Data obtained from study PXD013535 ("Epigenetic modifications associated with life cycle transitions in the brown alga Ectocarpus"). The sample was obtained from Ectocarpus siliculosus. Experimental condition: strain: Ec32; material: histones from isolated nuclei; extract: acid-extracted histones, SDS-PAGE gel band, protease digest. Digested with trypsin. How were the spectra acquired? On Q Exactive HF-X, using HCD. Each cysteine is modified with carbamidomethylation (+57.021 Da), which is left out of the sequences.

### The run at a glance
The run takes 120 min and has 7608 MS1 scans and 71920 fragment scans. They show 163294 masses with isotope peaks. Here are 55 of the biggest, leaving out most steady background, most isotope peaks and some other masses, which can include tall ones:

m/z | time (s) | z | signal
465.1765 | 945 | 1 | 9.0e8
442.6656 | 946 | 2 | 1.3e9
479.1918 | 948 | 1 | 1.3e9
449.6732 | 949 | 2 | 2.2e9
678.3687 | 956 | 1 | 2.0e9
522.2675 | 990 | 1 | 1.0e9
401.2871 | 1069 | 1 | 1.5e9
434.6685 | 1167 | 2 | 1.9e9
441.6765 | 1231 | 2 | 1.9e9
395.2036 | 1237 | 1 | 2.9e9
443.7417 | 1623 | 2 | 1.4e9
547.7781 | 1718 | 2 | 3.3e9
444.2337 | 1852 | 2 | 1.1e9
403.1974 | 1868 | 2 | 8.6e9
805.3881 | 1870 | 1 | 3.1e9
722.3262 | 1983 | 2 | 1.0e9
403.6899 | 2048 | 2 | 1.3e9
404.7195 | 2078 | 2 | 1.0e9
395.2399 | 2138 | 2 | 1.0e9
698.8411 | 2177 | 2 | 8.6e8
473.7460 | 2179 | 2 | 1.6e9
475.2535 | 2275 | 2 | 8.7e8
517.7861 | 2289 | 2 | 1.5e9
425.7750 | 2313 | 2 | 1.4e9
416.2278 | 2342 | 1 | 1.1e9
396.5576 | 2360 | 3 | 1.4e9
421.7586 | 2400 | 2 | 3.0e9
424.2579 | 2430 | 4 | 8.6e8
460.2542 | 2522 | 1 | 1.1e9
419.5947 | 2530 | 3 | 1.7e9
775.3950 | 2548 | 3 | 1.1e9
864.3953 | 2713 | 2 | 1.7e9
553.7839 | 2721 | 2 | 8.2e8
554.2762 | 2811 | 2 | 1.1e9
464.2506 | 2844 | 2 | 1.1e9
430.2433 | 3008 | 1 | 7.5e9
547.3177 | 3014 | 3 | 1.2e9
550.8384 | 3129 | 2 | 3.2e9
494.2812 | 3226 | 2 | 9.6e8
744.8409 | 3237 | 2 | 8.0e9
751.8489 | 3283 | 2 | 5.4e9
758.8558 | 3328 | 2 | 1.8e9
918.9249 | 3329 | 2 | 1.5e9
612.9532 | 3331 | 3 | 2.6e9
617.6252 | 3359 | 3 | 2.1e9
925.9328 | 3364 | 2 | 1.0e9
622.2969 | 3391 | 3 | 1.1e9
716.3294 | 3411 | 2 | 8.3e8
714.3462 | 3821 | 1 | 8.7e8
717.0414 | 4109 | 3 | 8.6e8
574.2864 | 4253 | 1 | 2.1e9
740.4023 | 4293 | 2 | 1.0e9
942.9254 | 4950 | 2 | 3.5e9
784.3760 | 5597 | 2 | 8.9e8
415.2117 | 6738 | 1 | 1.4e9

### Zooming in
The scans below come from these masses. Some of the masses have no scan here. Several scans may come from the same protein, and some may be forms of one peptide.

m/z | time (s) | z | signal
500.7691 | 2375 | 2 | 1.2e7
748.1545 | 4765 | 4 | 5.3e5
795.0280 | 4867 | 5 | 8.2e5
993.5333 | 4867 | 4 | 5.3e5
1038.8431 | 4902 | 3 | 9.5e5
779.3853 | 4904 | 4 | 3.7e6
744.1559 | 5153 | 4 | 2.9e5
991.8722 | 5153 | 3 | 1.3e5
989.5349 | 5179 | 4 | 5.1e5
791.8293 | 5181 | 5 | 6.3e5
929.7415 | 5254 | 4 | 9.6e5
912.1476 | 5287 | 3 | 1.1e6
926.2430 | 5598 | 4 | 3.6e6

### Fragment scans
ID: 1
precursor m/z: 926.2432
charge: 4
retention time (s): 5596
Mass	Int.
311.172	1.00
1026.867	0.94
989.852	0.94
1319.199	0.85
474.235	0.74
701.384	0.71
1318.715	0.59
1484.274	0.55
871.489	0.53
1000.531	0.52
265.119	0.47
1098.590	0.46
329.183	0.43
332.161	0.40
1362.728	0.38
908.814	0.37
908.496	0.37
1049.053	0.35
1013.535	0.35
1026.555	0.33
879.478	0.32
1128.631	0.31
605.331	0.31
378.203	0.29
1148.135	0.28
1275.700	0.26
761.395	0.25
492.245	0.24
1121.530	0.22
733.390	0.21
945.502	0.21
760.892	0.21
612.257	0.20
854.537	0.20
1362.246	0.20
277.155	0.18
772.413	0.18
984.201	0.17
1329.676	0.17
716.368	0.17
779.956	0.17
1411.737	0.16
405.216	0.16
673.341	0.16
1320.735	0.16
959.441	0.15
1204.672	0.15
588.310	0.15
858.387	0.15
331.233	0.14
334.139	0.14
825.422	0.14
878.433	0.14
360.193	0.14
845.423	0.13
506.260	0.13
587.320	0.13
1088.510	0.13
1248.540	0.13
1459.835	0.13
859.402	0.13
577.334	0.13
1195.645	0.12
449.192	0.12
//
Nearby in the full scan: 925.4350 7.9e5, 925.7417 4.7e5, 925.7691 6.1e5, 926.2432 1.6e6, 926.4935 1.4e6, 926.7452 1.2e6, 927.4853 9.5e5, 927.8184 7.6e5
Ranked matches:
* NLTYLQPFSPMLVVAHTNDVALFKEGLPASDAIK as its M+2 isotope | 99%
From: Spondin domain-containing protein (Esi_0057_0084, D7G4K4)
Matched peaks:
- 311.172: b3-H2O
- 989.852: y28³⁺
- 474.235: b4-H2O
- 701.384: y7
- 1318.715: y25²⁺
- 1484.274: y28²⁺
- 871.489: y9
- 1000.531: y10
- 265.119: int(TY)
- 1098.590: y21²⁺
- 329.183: b3
- 332.161: int(PFS)
- 908.496: y26³⁺
- 1049.053: y20²⁺
- 1013.535: y19²⁺
- 879.478: y25³⁺
- 1128.631: y11
- 605.331: b5
- 378.203: int(LTY)
- 1148.135: y22²⁺
- 1275.700: y12
- 492.245: b4
- 733.390: b6
- 1362.246: y26²⁺
- 277.155: int(YL)
- 716.368: b6-NH3
- 779.956: y15²⁺
- 405.216: int(YLQ)
- 673.341: int(PFSPML)
- 1204.672: y23²⁺
- 588.310: b5-NH3
- 331.233: y3
- 360.193: int(LTY-H2O)
- 506.260: int(TYLQ)
- 587.320: b5-H2O
- 1459.835: y14
- 577.334: a5
- 1195.645: y23-H2O²⁺

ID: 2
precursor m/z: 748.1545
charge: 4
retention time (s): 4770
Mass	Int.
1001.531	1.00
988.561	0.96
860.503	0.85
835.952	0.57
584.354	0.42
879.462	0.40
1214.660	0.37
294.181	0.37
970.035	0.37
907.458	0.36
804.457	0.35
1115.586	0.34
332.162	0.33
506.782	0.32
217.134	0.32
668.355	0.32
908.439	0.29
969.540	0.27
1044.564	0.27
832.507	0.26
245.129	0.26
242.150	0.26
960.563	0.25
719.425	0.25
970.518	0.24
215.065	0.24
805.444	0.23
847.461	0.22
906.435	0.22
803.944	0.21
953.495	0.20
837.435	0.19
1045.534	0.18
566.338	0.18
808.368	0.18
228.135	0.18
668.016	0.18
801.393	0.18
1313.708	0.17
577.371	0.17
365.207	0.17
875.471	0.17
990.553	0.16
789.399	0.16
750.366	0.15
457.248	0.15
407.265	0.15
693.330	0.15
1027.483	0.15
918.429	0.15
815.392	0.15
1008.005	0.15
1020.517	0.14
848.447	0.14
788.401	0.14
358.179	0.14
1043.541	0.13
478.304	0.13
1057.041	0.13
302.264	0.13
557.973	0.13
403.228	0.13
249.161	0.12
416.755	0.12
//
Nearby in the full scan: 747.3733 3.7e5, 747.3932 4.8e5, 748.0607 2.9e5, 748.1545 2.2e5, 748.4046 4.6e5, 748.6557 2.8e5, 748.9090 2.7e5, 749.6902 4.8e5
Ranked matches:
* VRNLTYLQPFSPM(+15.99)LVVAHTNDVALFK | 99%
From: Spondin domain-containing protein (Esi_0057_0084, D7G4K4)
Matched peaks:
- 1001.531: y18²⁺
- 988.561: b8
- 860.503: b7
- 835.952: y15²⁺
- 584.354: b5
- 879.462: y16²⁺
- 1214.660: y11
- 294.181: y2
- 1115.586: y10
- 332.162: int(PFS)
- 217.134: int(PF-CO)
- 668.355: y18³⁺+i
- 1044.564: y9
- 832.507: a7
- 245.129: int(PF)
- 242.150: int(LQ)
- 960.563: a8
- 566.338: b5-H2O
- 228.135: int(NL)
- 668.016: y18³⁺
- 1313.708: y12
- 577.371: y5
- 365.207: b6-H2O²⁺
- 457.248: int(PM(+15.99)LV)
- 407.265: y3
- 358.179: int(PM(+15.99)L)
- 478.304: y4
- 1057.041: y19-NH3²⁺

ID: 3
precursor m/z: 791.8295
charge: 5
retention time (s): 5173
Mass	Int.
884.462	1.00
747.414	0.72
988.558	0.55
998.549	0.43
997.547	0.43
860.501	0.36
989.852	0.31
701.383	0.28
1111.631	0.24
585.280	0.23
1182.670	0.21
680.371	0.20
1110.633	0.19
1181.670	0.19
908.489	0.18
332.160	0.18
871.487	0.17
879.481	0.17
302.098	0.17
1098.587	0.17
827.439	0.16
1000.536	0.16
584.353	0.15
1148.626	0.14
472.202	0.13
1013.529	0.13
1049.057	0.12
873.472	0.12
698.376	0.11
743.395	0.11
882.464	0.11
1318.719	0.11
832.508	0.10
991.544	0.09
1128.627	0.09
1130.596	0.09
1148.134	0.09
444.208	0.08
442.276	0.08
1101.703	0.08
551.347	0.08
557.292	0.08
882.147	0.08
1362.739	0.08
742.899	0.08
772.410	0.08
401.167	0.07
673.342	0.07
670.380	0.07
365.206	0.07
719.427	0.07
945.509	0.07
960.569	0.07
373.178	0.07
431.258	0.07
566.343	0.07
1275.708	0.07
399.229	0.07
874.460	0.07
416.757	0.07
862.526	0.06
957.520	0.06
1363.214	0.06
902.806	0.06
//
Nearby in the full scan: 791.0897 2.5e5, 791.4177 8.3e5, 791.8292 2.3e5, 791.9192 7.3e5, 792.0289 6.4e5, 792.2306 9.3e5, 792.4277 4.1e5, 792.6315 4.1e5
Relative to scan 2, this peptide measures about 965.52 Da heavier. Shared peaks include scan 2's b5, b7 and b8. Moved by the same mass, divided by the ion's charge: that scan's y15²⁺ to 1318.719 (y25²⁺ here), y18³⁺ to 989.852 (y28³⁺ here).
Ranked matches:
* VRNLTYLQPFSPMLVVAHTNDVALFKEGLPASDAIK | 90%
From: Spondin domain-containing protein (Esi_0057_0084, D7G4K4)
Matched peaks:
- 747.414: b6
- 988.558: b8
- 860.501: b7
- 989.852: y28³⁺
- 701.383: y7
- 1111.631: y11-H2O+i
- 1110.633: y11-H2O
- 908.489: y26³⁺
- 332.160: int(PFS)
- 871.487: y9
- 879.481: y25³⁺
- 1098.587: y21²⁺
- 1000.536: y10
- 584.353: b5
- 1148.626: y22²⁺+i
- 1013.529: y19²⁺
- 1049.057: y20²⁺
- 1318.719: y25²⁺
- 832.508: a7
- 1128.627: y11
- 1148.134: y22²⁺
- 673.342: int(PFSPML)
- 365.206: b6-H2O²⁺
- 719.427: a6
- 960.569: a8
- 566.343: b5-H2O
- 1275.708: y12
- 399.229: y8-NH3²⁺
- 957.520: y27³⁺

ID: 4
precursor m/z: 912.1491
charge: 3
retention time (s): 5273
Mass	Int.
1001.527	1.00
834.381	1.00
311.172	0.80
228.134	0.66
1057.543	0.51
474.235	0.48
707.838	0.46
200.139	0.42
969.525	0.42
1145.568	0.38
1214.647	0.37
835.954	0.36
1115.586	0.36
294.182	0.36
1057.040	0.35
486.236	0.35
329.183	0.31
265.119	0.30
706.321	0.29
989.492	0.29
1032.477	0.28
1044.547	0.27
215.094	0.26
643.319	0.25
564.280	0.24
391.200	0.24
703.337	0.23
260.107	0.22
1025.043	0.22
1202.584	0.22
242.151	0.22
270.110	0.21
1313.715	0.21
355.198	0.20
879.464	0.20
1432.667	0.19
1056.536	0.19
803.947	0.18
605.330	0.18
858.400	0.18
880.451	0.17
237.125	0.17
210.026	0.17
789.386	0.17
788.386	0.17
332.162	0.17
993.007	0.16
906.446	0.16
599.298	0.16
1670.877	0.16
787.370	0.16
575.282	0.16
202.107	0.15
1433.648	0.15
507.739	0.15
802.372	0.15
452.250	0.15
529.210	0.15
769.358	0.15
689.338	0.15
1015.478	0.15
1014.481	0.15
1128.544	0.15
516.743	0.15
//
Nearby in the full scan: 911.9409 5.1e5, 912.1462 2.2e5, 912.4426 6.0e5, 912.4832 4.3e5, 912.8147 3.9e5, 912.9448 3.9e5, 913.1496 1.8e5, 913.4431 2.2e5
Compared with scan 2, the neutral mass is about 255.16 Da lighter. Shared peaks include that scan's y2, y9, y10, y11, y12, y15²⁺, y16²⁺ and y18²⁺. Moved by the same mass: scan 2's b5 to 329.183 (b3 here), b7 to 605.330 (b5 here).
Ranked matches:
* NLTYLQPFSPM(+15.99)LVVAHTNDVALFK | 90%
From: Spondin domain-containing protein (Esi_0057_0084, D7G4K4)
Matched peaks:
- 1001.527: y18²⁺
- 311.172: b3-H2O
- 228.134: b2
- 1057.543: y19-NH3²⁺+i
- 474.235: b4-H2O
- 200.139: a2
- 969.525: y18-CH4SO²⁺
- 1214.647: y11
- 835.954: y15²⁺
- 1115.586: y10
- 294.182: y2
- 1057.040: y19-NH3²⁺
- 329.183: b3
- 1044.547: y9
- 1313.715: y12
- 879.464: y16²⁺
- 1056.536: y19-H2O²⁺
- 803.947: y15-CH4SO²⁺
- 605.330: b5
- 332.162: int(PFS)
- 993.007: y18-NH3²⁺
- 1670.877: y15

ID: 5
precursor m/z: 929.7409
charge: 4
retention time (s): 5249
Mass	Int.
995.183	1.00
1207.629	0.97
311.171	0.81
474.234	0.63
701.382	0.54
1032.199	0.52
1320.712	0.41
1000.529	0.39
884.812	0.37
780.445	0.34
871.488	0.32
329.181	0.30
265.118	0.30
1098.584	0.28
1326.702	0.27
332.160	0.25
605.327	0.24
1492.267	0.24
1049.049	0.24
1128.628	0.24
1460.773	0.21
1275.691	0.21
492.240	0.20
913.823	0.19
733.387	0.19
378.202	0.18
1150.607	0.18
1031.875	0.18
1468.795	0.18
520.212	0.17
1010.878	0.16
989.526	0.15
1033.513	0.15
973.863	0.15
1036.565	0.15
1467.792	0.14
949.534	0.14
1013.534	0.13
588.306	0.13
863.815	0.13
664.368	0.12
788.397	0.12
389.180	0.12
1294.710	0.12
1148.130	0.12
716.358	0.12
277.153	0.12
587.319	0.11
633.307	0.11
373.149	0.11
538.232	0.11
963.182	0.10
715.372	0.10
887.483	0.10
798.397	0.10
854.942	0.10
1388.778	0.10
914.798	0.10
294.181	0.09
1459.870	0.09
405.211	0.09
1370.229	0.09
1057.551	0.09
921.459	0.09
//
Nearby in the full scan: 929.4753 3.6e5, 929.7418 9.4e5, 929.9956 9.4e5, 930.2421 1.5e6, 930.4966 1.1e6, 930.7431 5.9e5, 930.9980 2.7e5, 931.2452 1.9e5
Against scan 4, the neutral mass is about 981.51 Da heavier. Recurring here: scan 4's b3 and b5. Moved by the same mass, divided by the ion's charge: that scan's y2 to 1275.691 (y12 here), y15²⁺ to 1326.702 (y25²⁺ here), y16²⁺ to 1370.229 (y26²⁺ here), y18²⁺ to 1492.267 (y28²⁺ here).
Ranked matches:
* NLTYLQPFSPM(+15.99)LVVAHTNDVALFKEGLPASDAIK | 90%
From: Spondin domain-containing protein (Esi_0057_0084, D7G4K4)
Matched peaks:
- 995.183: y28³⁺
- 311.171: b3-H2O
- 474.234: b4-H2O
- 701.382: y7
- 1000.529: y10
- 884.812: y25³⁺
- 871.488: y9
- 329.181: b3
- 265.118: int(TY)
- 1098.584: y21²⁺
- 1326.702: y25²⁺
- 332.160: int(PFS)
- 605.327: b5
- 1492.267: y28²⁺
- 1049.049: y20²⁺
- 1128.628: y11
- 1275.691: y12
- 492.240: b4
- 913.823: y26³⁺
- 733.387: b6
- 378.202: int(LTY)
- 1013.534: y19²⁺
- 588.306: b5-NH3
- 1294.710: y25-CH4SO²⁺
- 1148.130: y22²⁺
- 716.358: b6-NH3
- 277.153: int(YL)
- 587.319: b5-H2O
- 715.372: b6-H2O
- 1388.778: y13
- 405.211: int(YLQ)
- 1370.229: y26²⁺

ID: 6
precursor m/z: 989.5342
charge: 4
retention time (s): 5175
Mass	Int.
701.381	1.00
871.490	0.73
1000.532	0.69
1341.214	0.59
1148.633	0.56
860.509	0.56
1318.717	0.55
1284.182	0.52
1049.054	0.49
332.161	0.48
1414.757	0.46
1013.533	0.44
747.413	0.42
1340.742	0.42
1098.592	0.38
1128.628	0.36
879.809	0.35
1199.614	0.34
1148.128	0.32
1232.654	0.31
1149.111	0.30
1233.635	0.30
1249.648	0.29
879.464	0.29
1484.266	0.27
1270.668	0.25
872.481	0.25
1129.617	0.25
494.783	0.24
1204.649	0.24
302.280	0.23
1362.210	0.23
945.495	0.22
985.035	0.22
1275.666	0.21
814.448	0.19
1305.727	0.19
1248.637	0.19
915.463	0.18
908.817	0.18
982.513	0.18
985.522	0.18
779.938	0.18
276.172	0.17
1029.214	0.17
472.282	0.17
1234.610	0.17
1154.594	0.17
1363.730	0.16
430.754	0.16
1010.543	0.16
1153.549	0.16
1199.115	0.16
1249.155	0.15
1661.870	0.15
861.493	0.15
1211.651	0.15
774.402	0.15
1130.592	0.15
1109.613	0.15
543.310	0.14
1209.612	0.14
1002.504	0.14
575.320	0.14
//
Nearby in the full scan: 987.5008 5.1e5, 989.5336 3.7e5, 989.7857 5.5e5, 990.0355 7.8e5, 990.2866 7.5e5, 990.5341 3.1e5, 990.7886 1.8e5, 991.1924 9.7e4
The same neutral mass as scan 3, at another charge and at about the same time. Recurring here: scan 3's y10, y11, y19²⁺, y20²⁺, y21²⁺, y22²⁺, y25²⁺ and y25³⁺.
Ranked matches:
* VRNLTYLQPFSPMLVVAHTNDVALFKEGLPASDAIK | 99%
From: Spondin domain-containing protein (Esi_0057_0084, D7G4K4)
Matched peaks:
- 701.381: y7
- 871.490: y9
- 1000.532: y10
- 1148.633: y22²⁺+i
- 860.509: b7
- 1318.717: y25²⁺
- 1284.182: b23²⁺
- 1049.054: y20²⁺
- 332.161: int(PFS)
- 1013.533: y19²⁺
- 747.413: b6
- 1340.742: b24²⁺
- 1098.592: y21²⁺
- 1128.628: y11
- 1199.614: b21²⁺+i
- 1148.128: y22²⁺
- 1232.654: b34³⁺
- 879.464: y25³⁺
- 1484.266: y28²⁺
- 494.783: b8²⁺
- 1204.649: y23²⁺
- 1362.210: y26²⁺
- 985.035: p-H2O⁴⁺
- 1275.666: b23-NH3²⁺
- 1248.637: b22²⁺
- 982.513: y10-H2O
- 779.938: y15²⁺
- 276.172: int(FK)
- 430.754: b7²⁺
- 1199.115: b21²⁺
- 774.402: b13²⁺
- 543.310: b9²⁺

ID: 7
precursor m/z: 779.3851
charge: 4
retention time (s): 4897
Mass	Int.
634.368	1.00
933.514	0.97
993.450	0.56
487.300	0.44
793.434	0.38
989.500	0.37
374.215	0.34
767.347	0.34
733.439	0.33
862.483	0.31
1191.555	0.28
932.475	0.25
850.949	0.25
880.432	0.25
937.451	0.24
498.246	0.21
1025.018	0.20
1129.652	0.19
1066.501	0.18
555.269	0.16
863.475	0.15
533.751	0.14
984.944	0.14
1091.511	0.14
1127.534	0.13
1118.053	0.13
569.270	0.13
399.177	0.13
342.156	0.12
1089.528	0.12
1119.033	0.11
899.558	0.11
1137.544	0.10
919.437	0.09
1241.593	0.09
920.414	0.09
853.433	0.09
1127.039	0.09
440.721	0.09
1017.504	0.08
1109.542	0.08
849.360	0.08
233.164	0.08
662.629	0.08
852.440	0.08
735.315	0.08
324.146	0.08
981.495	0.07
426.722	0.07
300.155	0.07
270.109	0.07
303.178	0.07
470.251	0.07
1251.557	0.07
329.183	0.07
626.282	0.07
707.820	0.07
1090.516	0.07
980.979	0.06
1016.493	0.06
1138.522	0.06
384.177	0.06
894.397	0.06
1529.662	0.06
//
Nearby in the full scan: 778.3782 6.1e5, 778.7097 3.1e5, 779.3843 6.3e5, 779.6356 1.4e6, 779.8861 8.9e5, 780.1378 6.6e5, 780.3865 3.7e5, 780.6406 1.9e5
Ranked matches:
* GFHGVGPDLGEANYDWRNPVAEVFIARQ | 99%
From: Spondin domain-containing protein (Esi_0057_0084, D7G4K4)
Matched peaks:
- 634.368: y5
- 933.514: y8
- 993.450: b18²⁺
- 487.300: y4
- 793.434: y13²⁺
- 989.500: y16²⁺
- 374.215: y3
- 767.347: b8
- 733.439: y6
- 862.483: y7
- 1191.555: b22²⁺
- 932.475: y15²⁺
- 850.949: y14²⁺
- 880.432: b9
- 937.451: b10
- 498.246: b5
- 1025.018: y17²⁺
- 1129.652: y10
- 1066.501: b11
- 555.269: b6
- 533.751: b11²⁺
- 984.944: b18-NH3²⁺
- 1091.511: b20²⁺
- 1127.534: b21²⁺+i
- 1118.053: y19²⁺
- 569.270: b12²⁺
- 399.177: b4
- 342.156: b3
- 1089.528: y18²⁺
- 1137.544: b12
- 919.437: b10-H2O
- 1127.039: b21²⁺
- 440.721: b9²⁺
- 1109.542: y19-NH3²⁺
- 849.360: b16-H2O²⁺
- 662.629: b18³⁺
- 852.440: a9
- 324.146: b3-H2O
- 300.155: int(LGE)
- 270.109: int(GPD)
- 303.178: y2
- 470.251: a5
- 626.282: b13²⁺
- 707.820: b14²⁺
- 980.979: y16-NH3²⁺
- 1016.493: y17-NH3²⁺
- 384.177: b8²⁺
- 1529.662: b15

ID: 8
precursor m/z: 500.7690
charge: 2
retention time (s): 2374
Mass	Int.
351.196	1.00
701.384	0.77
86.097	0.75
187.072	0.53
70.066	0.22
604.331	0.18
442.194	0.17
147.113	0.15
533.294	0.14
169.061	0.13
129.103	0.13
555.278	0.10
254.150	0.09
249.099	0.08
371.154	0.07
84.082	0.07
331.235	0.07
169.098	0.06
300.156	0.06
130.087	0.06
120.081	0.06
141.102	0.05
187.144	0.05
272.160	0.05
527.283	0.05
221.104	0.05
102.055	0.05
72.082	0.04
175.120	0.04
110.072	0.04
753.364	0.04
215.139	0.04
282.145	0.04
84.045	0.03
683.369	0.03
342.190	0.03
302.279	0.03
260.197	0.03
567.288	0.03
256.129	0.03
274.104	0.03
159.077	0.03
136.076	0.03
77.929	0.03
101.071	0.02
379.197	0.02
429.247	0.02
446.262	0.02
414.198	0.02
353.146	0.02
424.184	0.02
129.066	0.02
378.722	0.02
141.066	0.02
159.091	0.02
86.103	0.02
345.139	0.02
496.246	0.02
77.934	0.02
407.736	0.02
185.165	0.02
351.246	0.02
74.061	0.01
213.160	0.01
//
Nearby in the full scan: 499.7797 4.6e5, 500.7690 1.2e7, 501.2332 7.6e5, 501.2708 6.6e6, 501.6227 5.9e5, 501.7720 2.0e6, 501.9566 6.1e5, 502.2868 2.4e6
Ranked matches:
* EGLPASDAIK | 99%
From: Spondin domain-containing protein (Esi_0057_0084, D7G4K4)
Matched peaks:
- 351.196: y7²⁺
- 701.384: y7
- 86.097: imm(L/I)
- 187.072: b2
- 70.066: imm(P)
- 604.331: y6
- 442.194: int(PASDA)
- 147.113: y1
- 533.294: y5
- 169.061: b2-H2O
- 129.103: y1-H2O
- 555.278: b6
- 371.154: int(PASD)
- 84.082: imm(K-NH3)
- 331.235: y3
- 169.098: int(PA)
- 300.156: b3
- 130.087: y1-NH3
- 141.102: int(PA-CO)
- 272.160: a3
- 527.283: a6
- 102.055: a1
- 282.145: b3-H2O
- 84.045: imm(E-H2O)
- 683.369: y7-H2O
- 342.190: y7-H2O²⁺
- 260.197: y2
- 256.129: int(PAS)
- 274.104: int(ASD)
- 159.077: a2
- 379.197: b4-H2O
- 446.262: y4
- 345.139: int(ASDA)
- 407.736: y8²⁺

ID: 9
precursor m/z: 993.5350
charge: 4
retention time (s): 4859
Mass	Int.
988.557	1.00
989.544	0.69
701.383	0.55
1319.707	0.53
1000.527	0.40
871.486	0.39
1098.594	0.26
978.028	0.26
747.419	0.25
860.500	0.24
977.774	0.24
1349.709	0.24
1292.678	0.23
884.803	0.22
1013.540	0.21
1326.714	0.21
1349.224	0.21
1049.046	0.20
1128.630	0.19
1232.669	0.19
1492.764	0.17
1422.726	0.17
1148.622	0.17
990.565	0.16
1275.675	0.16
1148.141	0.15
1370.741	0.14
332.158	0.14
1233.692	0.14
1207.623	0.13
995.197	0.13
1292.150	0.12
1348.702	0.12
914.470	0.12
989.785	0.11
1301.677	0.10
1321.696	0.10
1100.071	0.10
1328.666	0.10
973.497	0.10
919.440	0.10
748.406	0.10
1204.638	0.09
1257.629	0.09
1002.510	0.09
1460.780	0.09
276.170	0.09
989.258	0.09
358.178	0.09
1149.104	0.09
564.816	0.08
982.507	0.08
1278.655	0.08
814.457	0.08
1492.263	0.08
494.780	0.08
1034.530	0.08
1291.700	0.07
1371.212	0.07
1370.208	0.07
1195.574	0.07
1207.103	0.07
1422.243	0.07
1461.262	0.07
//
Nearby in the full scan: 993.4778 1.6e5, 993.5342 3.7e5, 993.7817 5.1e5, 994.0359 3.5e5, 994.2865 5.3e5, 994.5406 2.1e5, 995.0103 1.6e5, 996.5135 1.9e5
Against scan 3, this peptide measures about 16.00 Da heavier. The peaks in common include scan 3's y7, y9, y10, y11, y19²⁺, y20²⁺, y21²⁺ and y22²⁺. Shifted by that mass, divided by the ion's charge: that scan's y25²⁺ to 1326.714, y25³⁺ to 884.803, y28³⁺ to 995.197.
Ranked matches:
* VRNLTYLQPFSPM(+15.99)LVVAHTNDVALFKEGLPASDAIK | 90%
From: Spondin domain-containing protein (Esi_0057_0084, D7G4K4)
Matched peaks:
- 988.557: b8
- 701.383: y7
- 1319.707: b11
- 1000.527: y10
- 871.486: y9
- 1098.594: y21²⁺
- 747.419: b6
- 860.500: b7
- 884.803: y25³⁺
- 1013.540: y19²⁺
- 1326.714: y25²⁺
- 1049.046: y20²⁺
- 1128.630: y11
- 1232.669: b10
- 1492.764: y28²⁺+i
- 1275.675: y12
- 1148.141: y22²⁺
- 1370.741: y13-H2O
- 332.158: int(PFS)
- 995.197: y28³⁺
- 1292.150: b23²⁺
- 1348.702: b24²⁺
- 1301.677: b11-H2O
- 276.170: int(FK)
- 989.258: p-NH3⁴⁺
- 358.178: int(PM(+15.99)L)
- 564.816: y11²⁺
- 982.507: y10-H2O
- 814.457: y8
- 1492.263: y28²⁺
- 494.780: b8²⁺
- 1370.208: y26²⁺
- 1207.103: b21²⁺
- 1422.243: b25²⁺

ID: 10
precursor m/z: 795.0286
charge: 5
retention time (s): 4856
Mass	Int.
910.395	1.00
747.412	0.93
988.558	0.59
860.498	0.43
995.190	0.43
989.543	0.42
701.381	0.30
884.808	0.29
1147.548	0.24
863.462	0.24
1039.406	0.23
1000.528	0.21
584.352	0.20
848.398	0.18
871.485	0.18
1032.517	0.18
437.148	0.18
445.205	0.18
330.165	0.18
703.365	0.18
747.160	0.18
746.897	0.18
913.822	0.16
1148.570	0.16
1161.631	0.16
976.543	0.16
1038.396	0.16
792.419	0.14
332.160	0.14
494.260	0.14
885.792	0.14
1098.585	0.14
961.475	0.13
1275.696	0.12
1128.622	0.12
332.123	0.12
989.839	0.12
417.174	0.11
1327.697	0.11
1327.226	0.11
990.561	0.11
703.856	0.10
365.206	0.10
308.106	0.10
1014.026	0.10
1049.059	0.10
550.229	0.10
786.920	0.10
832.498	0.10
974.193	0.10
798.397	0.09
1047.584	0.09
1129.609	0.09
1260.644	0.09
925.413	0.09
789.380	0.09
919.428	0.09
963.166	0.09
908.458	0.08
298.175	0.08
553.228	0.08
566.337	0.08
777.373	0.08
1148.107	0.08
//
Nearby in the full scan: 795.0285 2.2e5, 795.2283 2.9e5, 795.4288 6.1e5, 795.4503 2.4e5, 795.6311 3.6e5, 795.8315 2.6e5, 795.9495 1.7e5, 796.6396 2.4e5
The same neutral mass as scan 9, at another charge and at about the same time. Shared peaks include scan 9's y9, y10, y11, y12, y20²⁺, y21²⁺, y25³⁺ and y28³⁺.
Ranked matches:
* VRNLTYLQPFSPM(+15.99)LVVAHTNDVALFKEGLPASDAIK | 90%
From: Spondin domain-containing protein (Esi_0057_0084, D7G4K4)
Matched peaks:
- 747.412: b6
- 988.558: b8
- 860.498: b7
- 995.190: y28³⁺
- 701.381: y7
- 884.808: y25³⁺
- 1000.528: y10
- 584.352: b5
- 871.485: y9
- 913.822: y26³⁺
- 332.160: int(PFS)
- 1098.585: y21²⁺
- 1275.696: y12
- 1128.622: y11
- 365.206: b6-H2O²⁺
- 1049.059: y20²⁺
- 832.498: a7
- 566.337: b5-H2O
- 1148.107: y22²⁺
Likely co-fragmented peptide: TTLLNALAGQLPYSK, 2+, precursor 795.45. Ions: y4 494.260, y7 792.419, y8 863.462, y9 976.543, y10 1047.584, y11 1161.631

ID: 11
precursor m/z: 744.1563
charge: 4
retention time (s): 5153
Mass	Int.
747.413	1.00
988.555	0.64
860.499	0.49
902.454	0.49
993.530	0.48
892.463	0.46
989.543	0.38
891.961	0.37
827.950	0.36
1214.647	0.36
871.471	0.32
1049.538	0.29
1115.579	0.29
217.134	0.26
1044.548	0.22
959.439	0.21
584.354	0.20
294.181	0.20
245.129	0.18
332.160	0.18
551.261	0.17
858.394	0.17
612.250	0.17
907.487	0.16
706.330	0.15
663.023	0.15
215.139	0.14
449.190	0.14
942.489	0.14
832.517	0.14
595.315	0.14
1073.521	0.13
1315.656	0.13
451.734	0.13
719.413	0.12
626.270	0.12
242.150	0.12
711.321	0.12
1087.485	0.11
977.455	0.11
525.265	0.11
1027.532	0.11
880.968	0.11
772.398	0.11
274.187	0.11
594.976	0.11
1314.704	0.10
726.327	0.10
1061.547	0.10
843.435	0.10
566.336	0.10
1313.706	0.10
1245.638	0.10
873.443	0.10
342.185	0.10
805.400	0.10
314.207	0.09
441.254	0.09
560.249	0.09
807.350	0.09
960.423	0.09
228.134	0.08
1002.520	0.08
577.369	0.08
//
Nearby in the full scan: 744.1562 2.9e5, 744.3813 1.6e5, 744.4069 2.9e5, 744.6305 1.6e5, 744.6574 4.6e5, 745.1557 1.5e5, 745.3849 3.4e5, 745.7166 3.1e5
Compared with scan 2, this peptide measures about 15.99 Da lighter. Recurring here: scan 2's b7, b8, y2, y5, y9, y10, y11 and y12. Moved by the same mass, divided by the ion's charge: that scan's y15²⁺ to 827.950, y16²⁺ to 871.471, y18²⁺ to 993.530.
Ranked matches:
* VRNLTYLQPFSPMLVVAHTNDVALFK | 99%
From: Spondin domain-containing protein (Esi_0057_0084, D7G4K4)
Matched peaks:
- 747.413: b6
- 988.555: b8
- 860.499: b7
- 993.530: y18²⁺
- 827.950: y15²⁺
- 1214.647: y11
- 871.471: y16²⁺
- 1115.579: y10
- 217.134: int(PF-CO)
- 1044.548: y9
- 584.354: b5
- 294.181: y2
- 245.129: int(PF)
- 332.160: int(PFS)
- 907.487: y8
- 215.139: int(LT)
- 719.413: a6
- 242.150: int(LQ)
- 1027.532: y9-NH3
- 1314.704: y12+i
- 566.336: b5-H2O
- 1313.706: y12
- 342.185: int(PML)
- 441.254: int(PMLV)
- 560.249: int(PFSPM)
- 228.134: int(NL)
- 577.369: y5

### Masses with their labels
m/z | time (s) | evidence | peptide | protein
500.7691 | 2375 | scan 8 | EGLPASDAIK | Spondin domain-containing protein (D7G4K4)
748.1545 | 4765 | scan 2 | VRNLTYLQPFSPM(+15.99)LVVAHTNDVALFK | Spondin domain-containing protein (D7G4K4)
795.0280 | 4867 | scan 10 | VRNLTYLQPFSPM(+15.99)LVVAHTNDVALFKEGLPASDAIK | Spondin domain-containing protein (D7G4K4)
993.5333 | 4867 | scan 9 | VRNLTYLQPFSPM(+15.99)LVVAHTNDVALFKEGLPASDAIK | Spondin domain-containing protein (D7G4K4)
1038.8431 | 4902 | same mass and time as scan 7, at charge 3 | GFHGVGPDLGEANYDWRNPVAEVFIARQ | Spondin domain-containing protein (D7G4K4)
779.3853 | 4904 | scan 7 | GFHGVGPDLGEANYDWRNPVAEVFIARQ | Spondin domain-containing protein (D7G4K4)
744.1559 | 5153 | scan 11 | VRNLTYLQPFSPMLVVAHTNDVALFK | Spondin domain-containing protein (D7G4K4)
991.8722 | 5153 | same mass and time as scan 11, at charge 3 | VRNLTYLQPFSPMLVVAHTNDVALFK | Spondin domain-containing protein (D7G4K4)
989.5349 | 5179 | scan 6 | VRNLTYLQPFSPMLVVAHTNDVALFKEGLPASDAIK | Spondin domain-containing protein (D7G4K4)
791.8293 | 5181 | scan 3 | VRNLTYLQPFSPMLVVAHTNDVALFKEGLPASDAIK | Spondin domain-containing protein (D7G4K4)
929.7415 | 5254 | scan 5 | NLTYLQPFSPM(+15.99)LVVAHTNDVALFKEGLPASDAIK | Spondin domain-containing protein (D7G4K4)
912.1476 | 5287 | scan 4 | NLTYLQPFSPM(+15.99)LVVAHTNDVALFK | Spondin domain-containing protein (D7G4K4)
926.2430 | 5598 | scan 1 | NLTYLQPFSPMLVVAHTNDVALFKEGLPASDAIK as its M+2 isotope | Spondin domain-containing protein (D7G4K4)

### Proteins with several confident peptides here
- Scans 1, 2, 3, 4, 5, 6, 7, 8, 9, 10 and 11: 6 peptides of Spondin domain-containing protein (Esi_0057_0084, D7G4K4). These scans cover residues 26-61 and 191-218 of its 218 residues.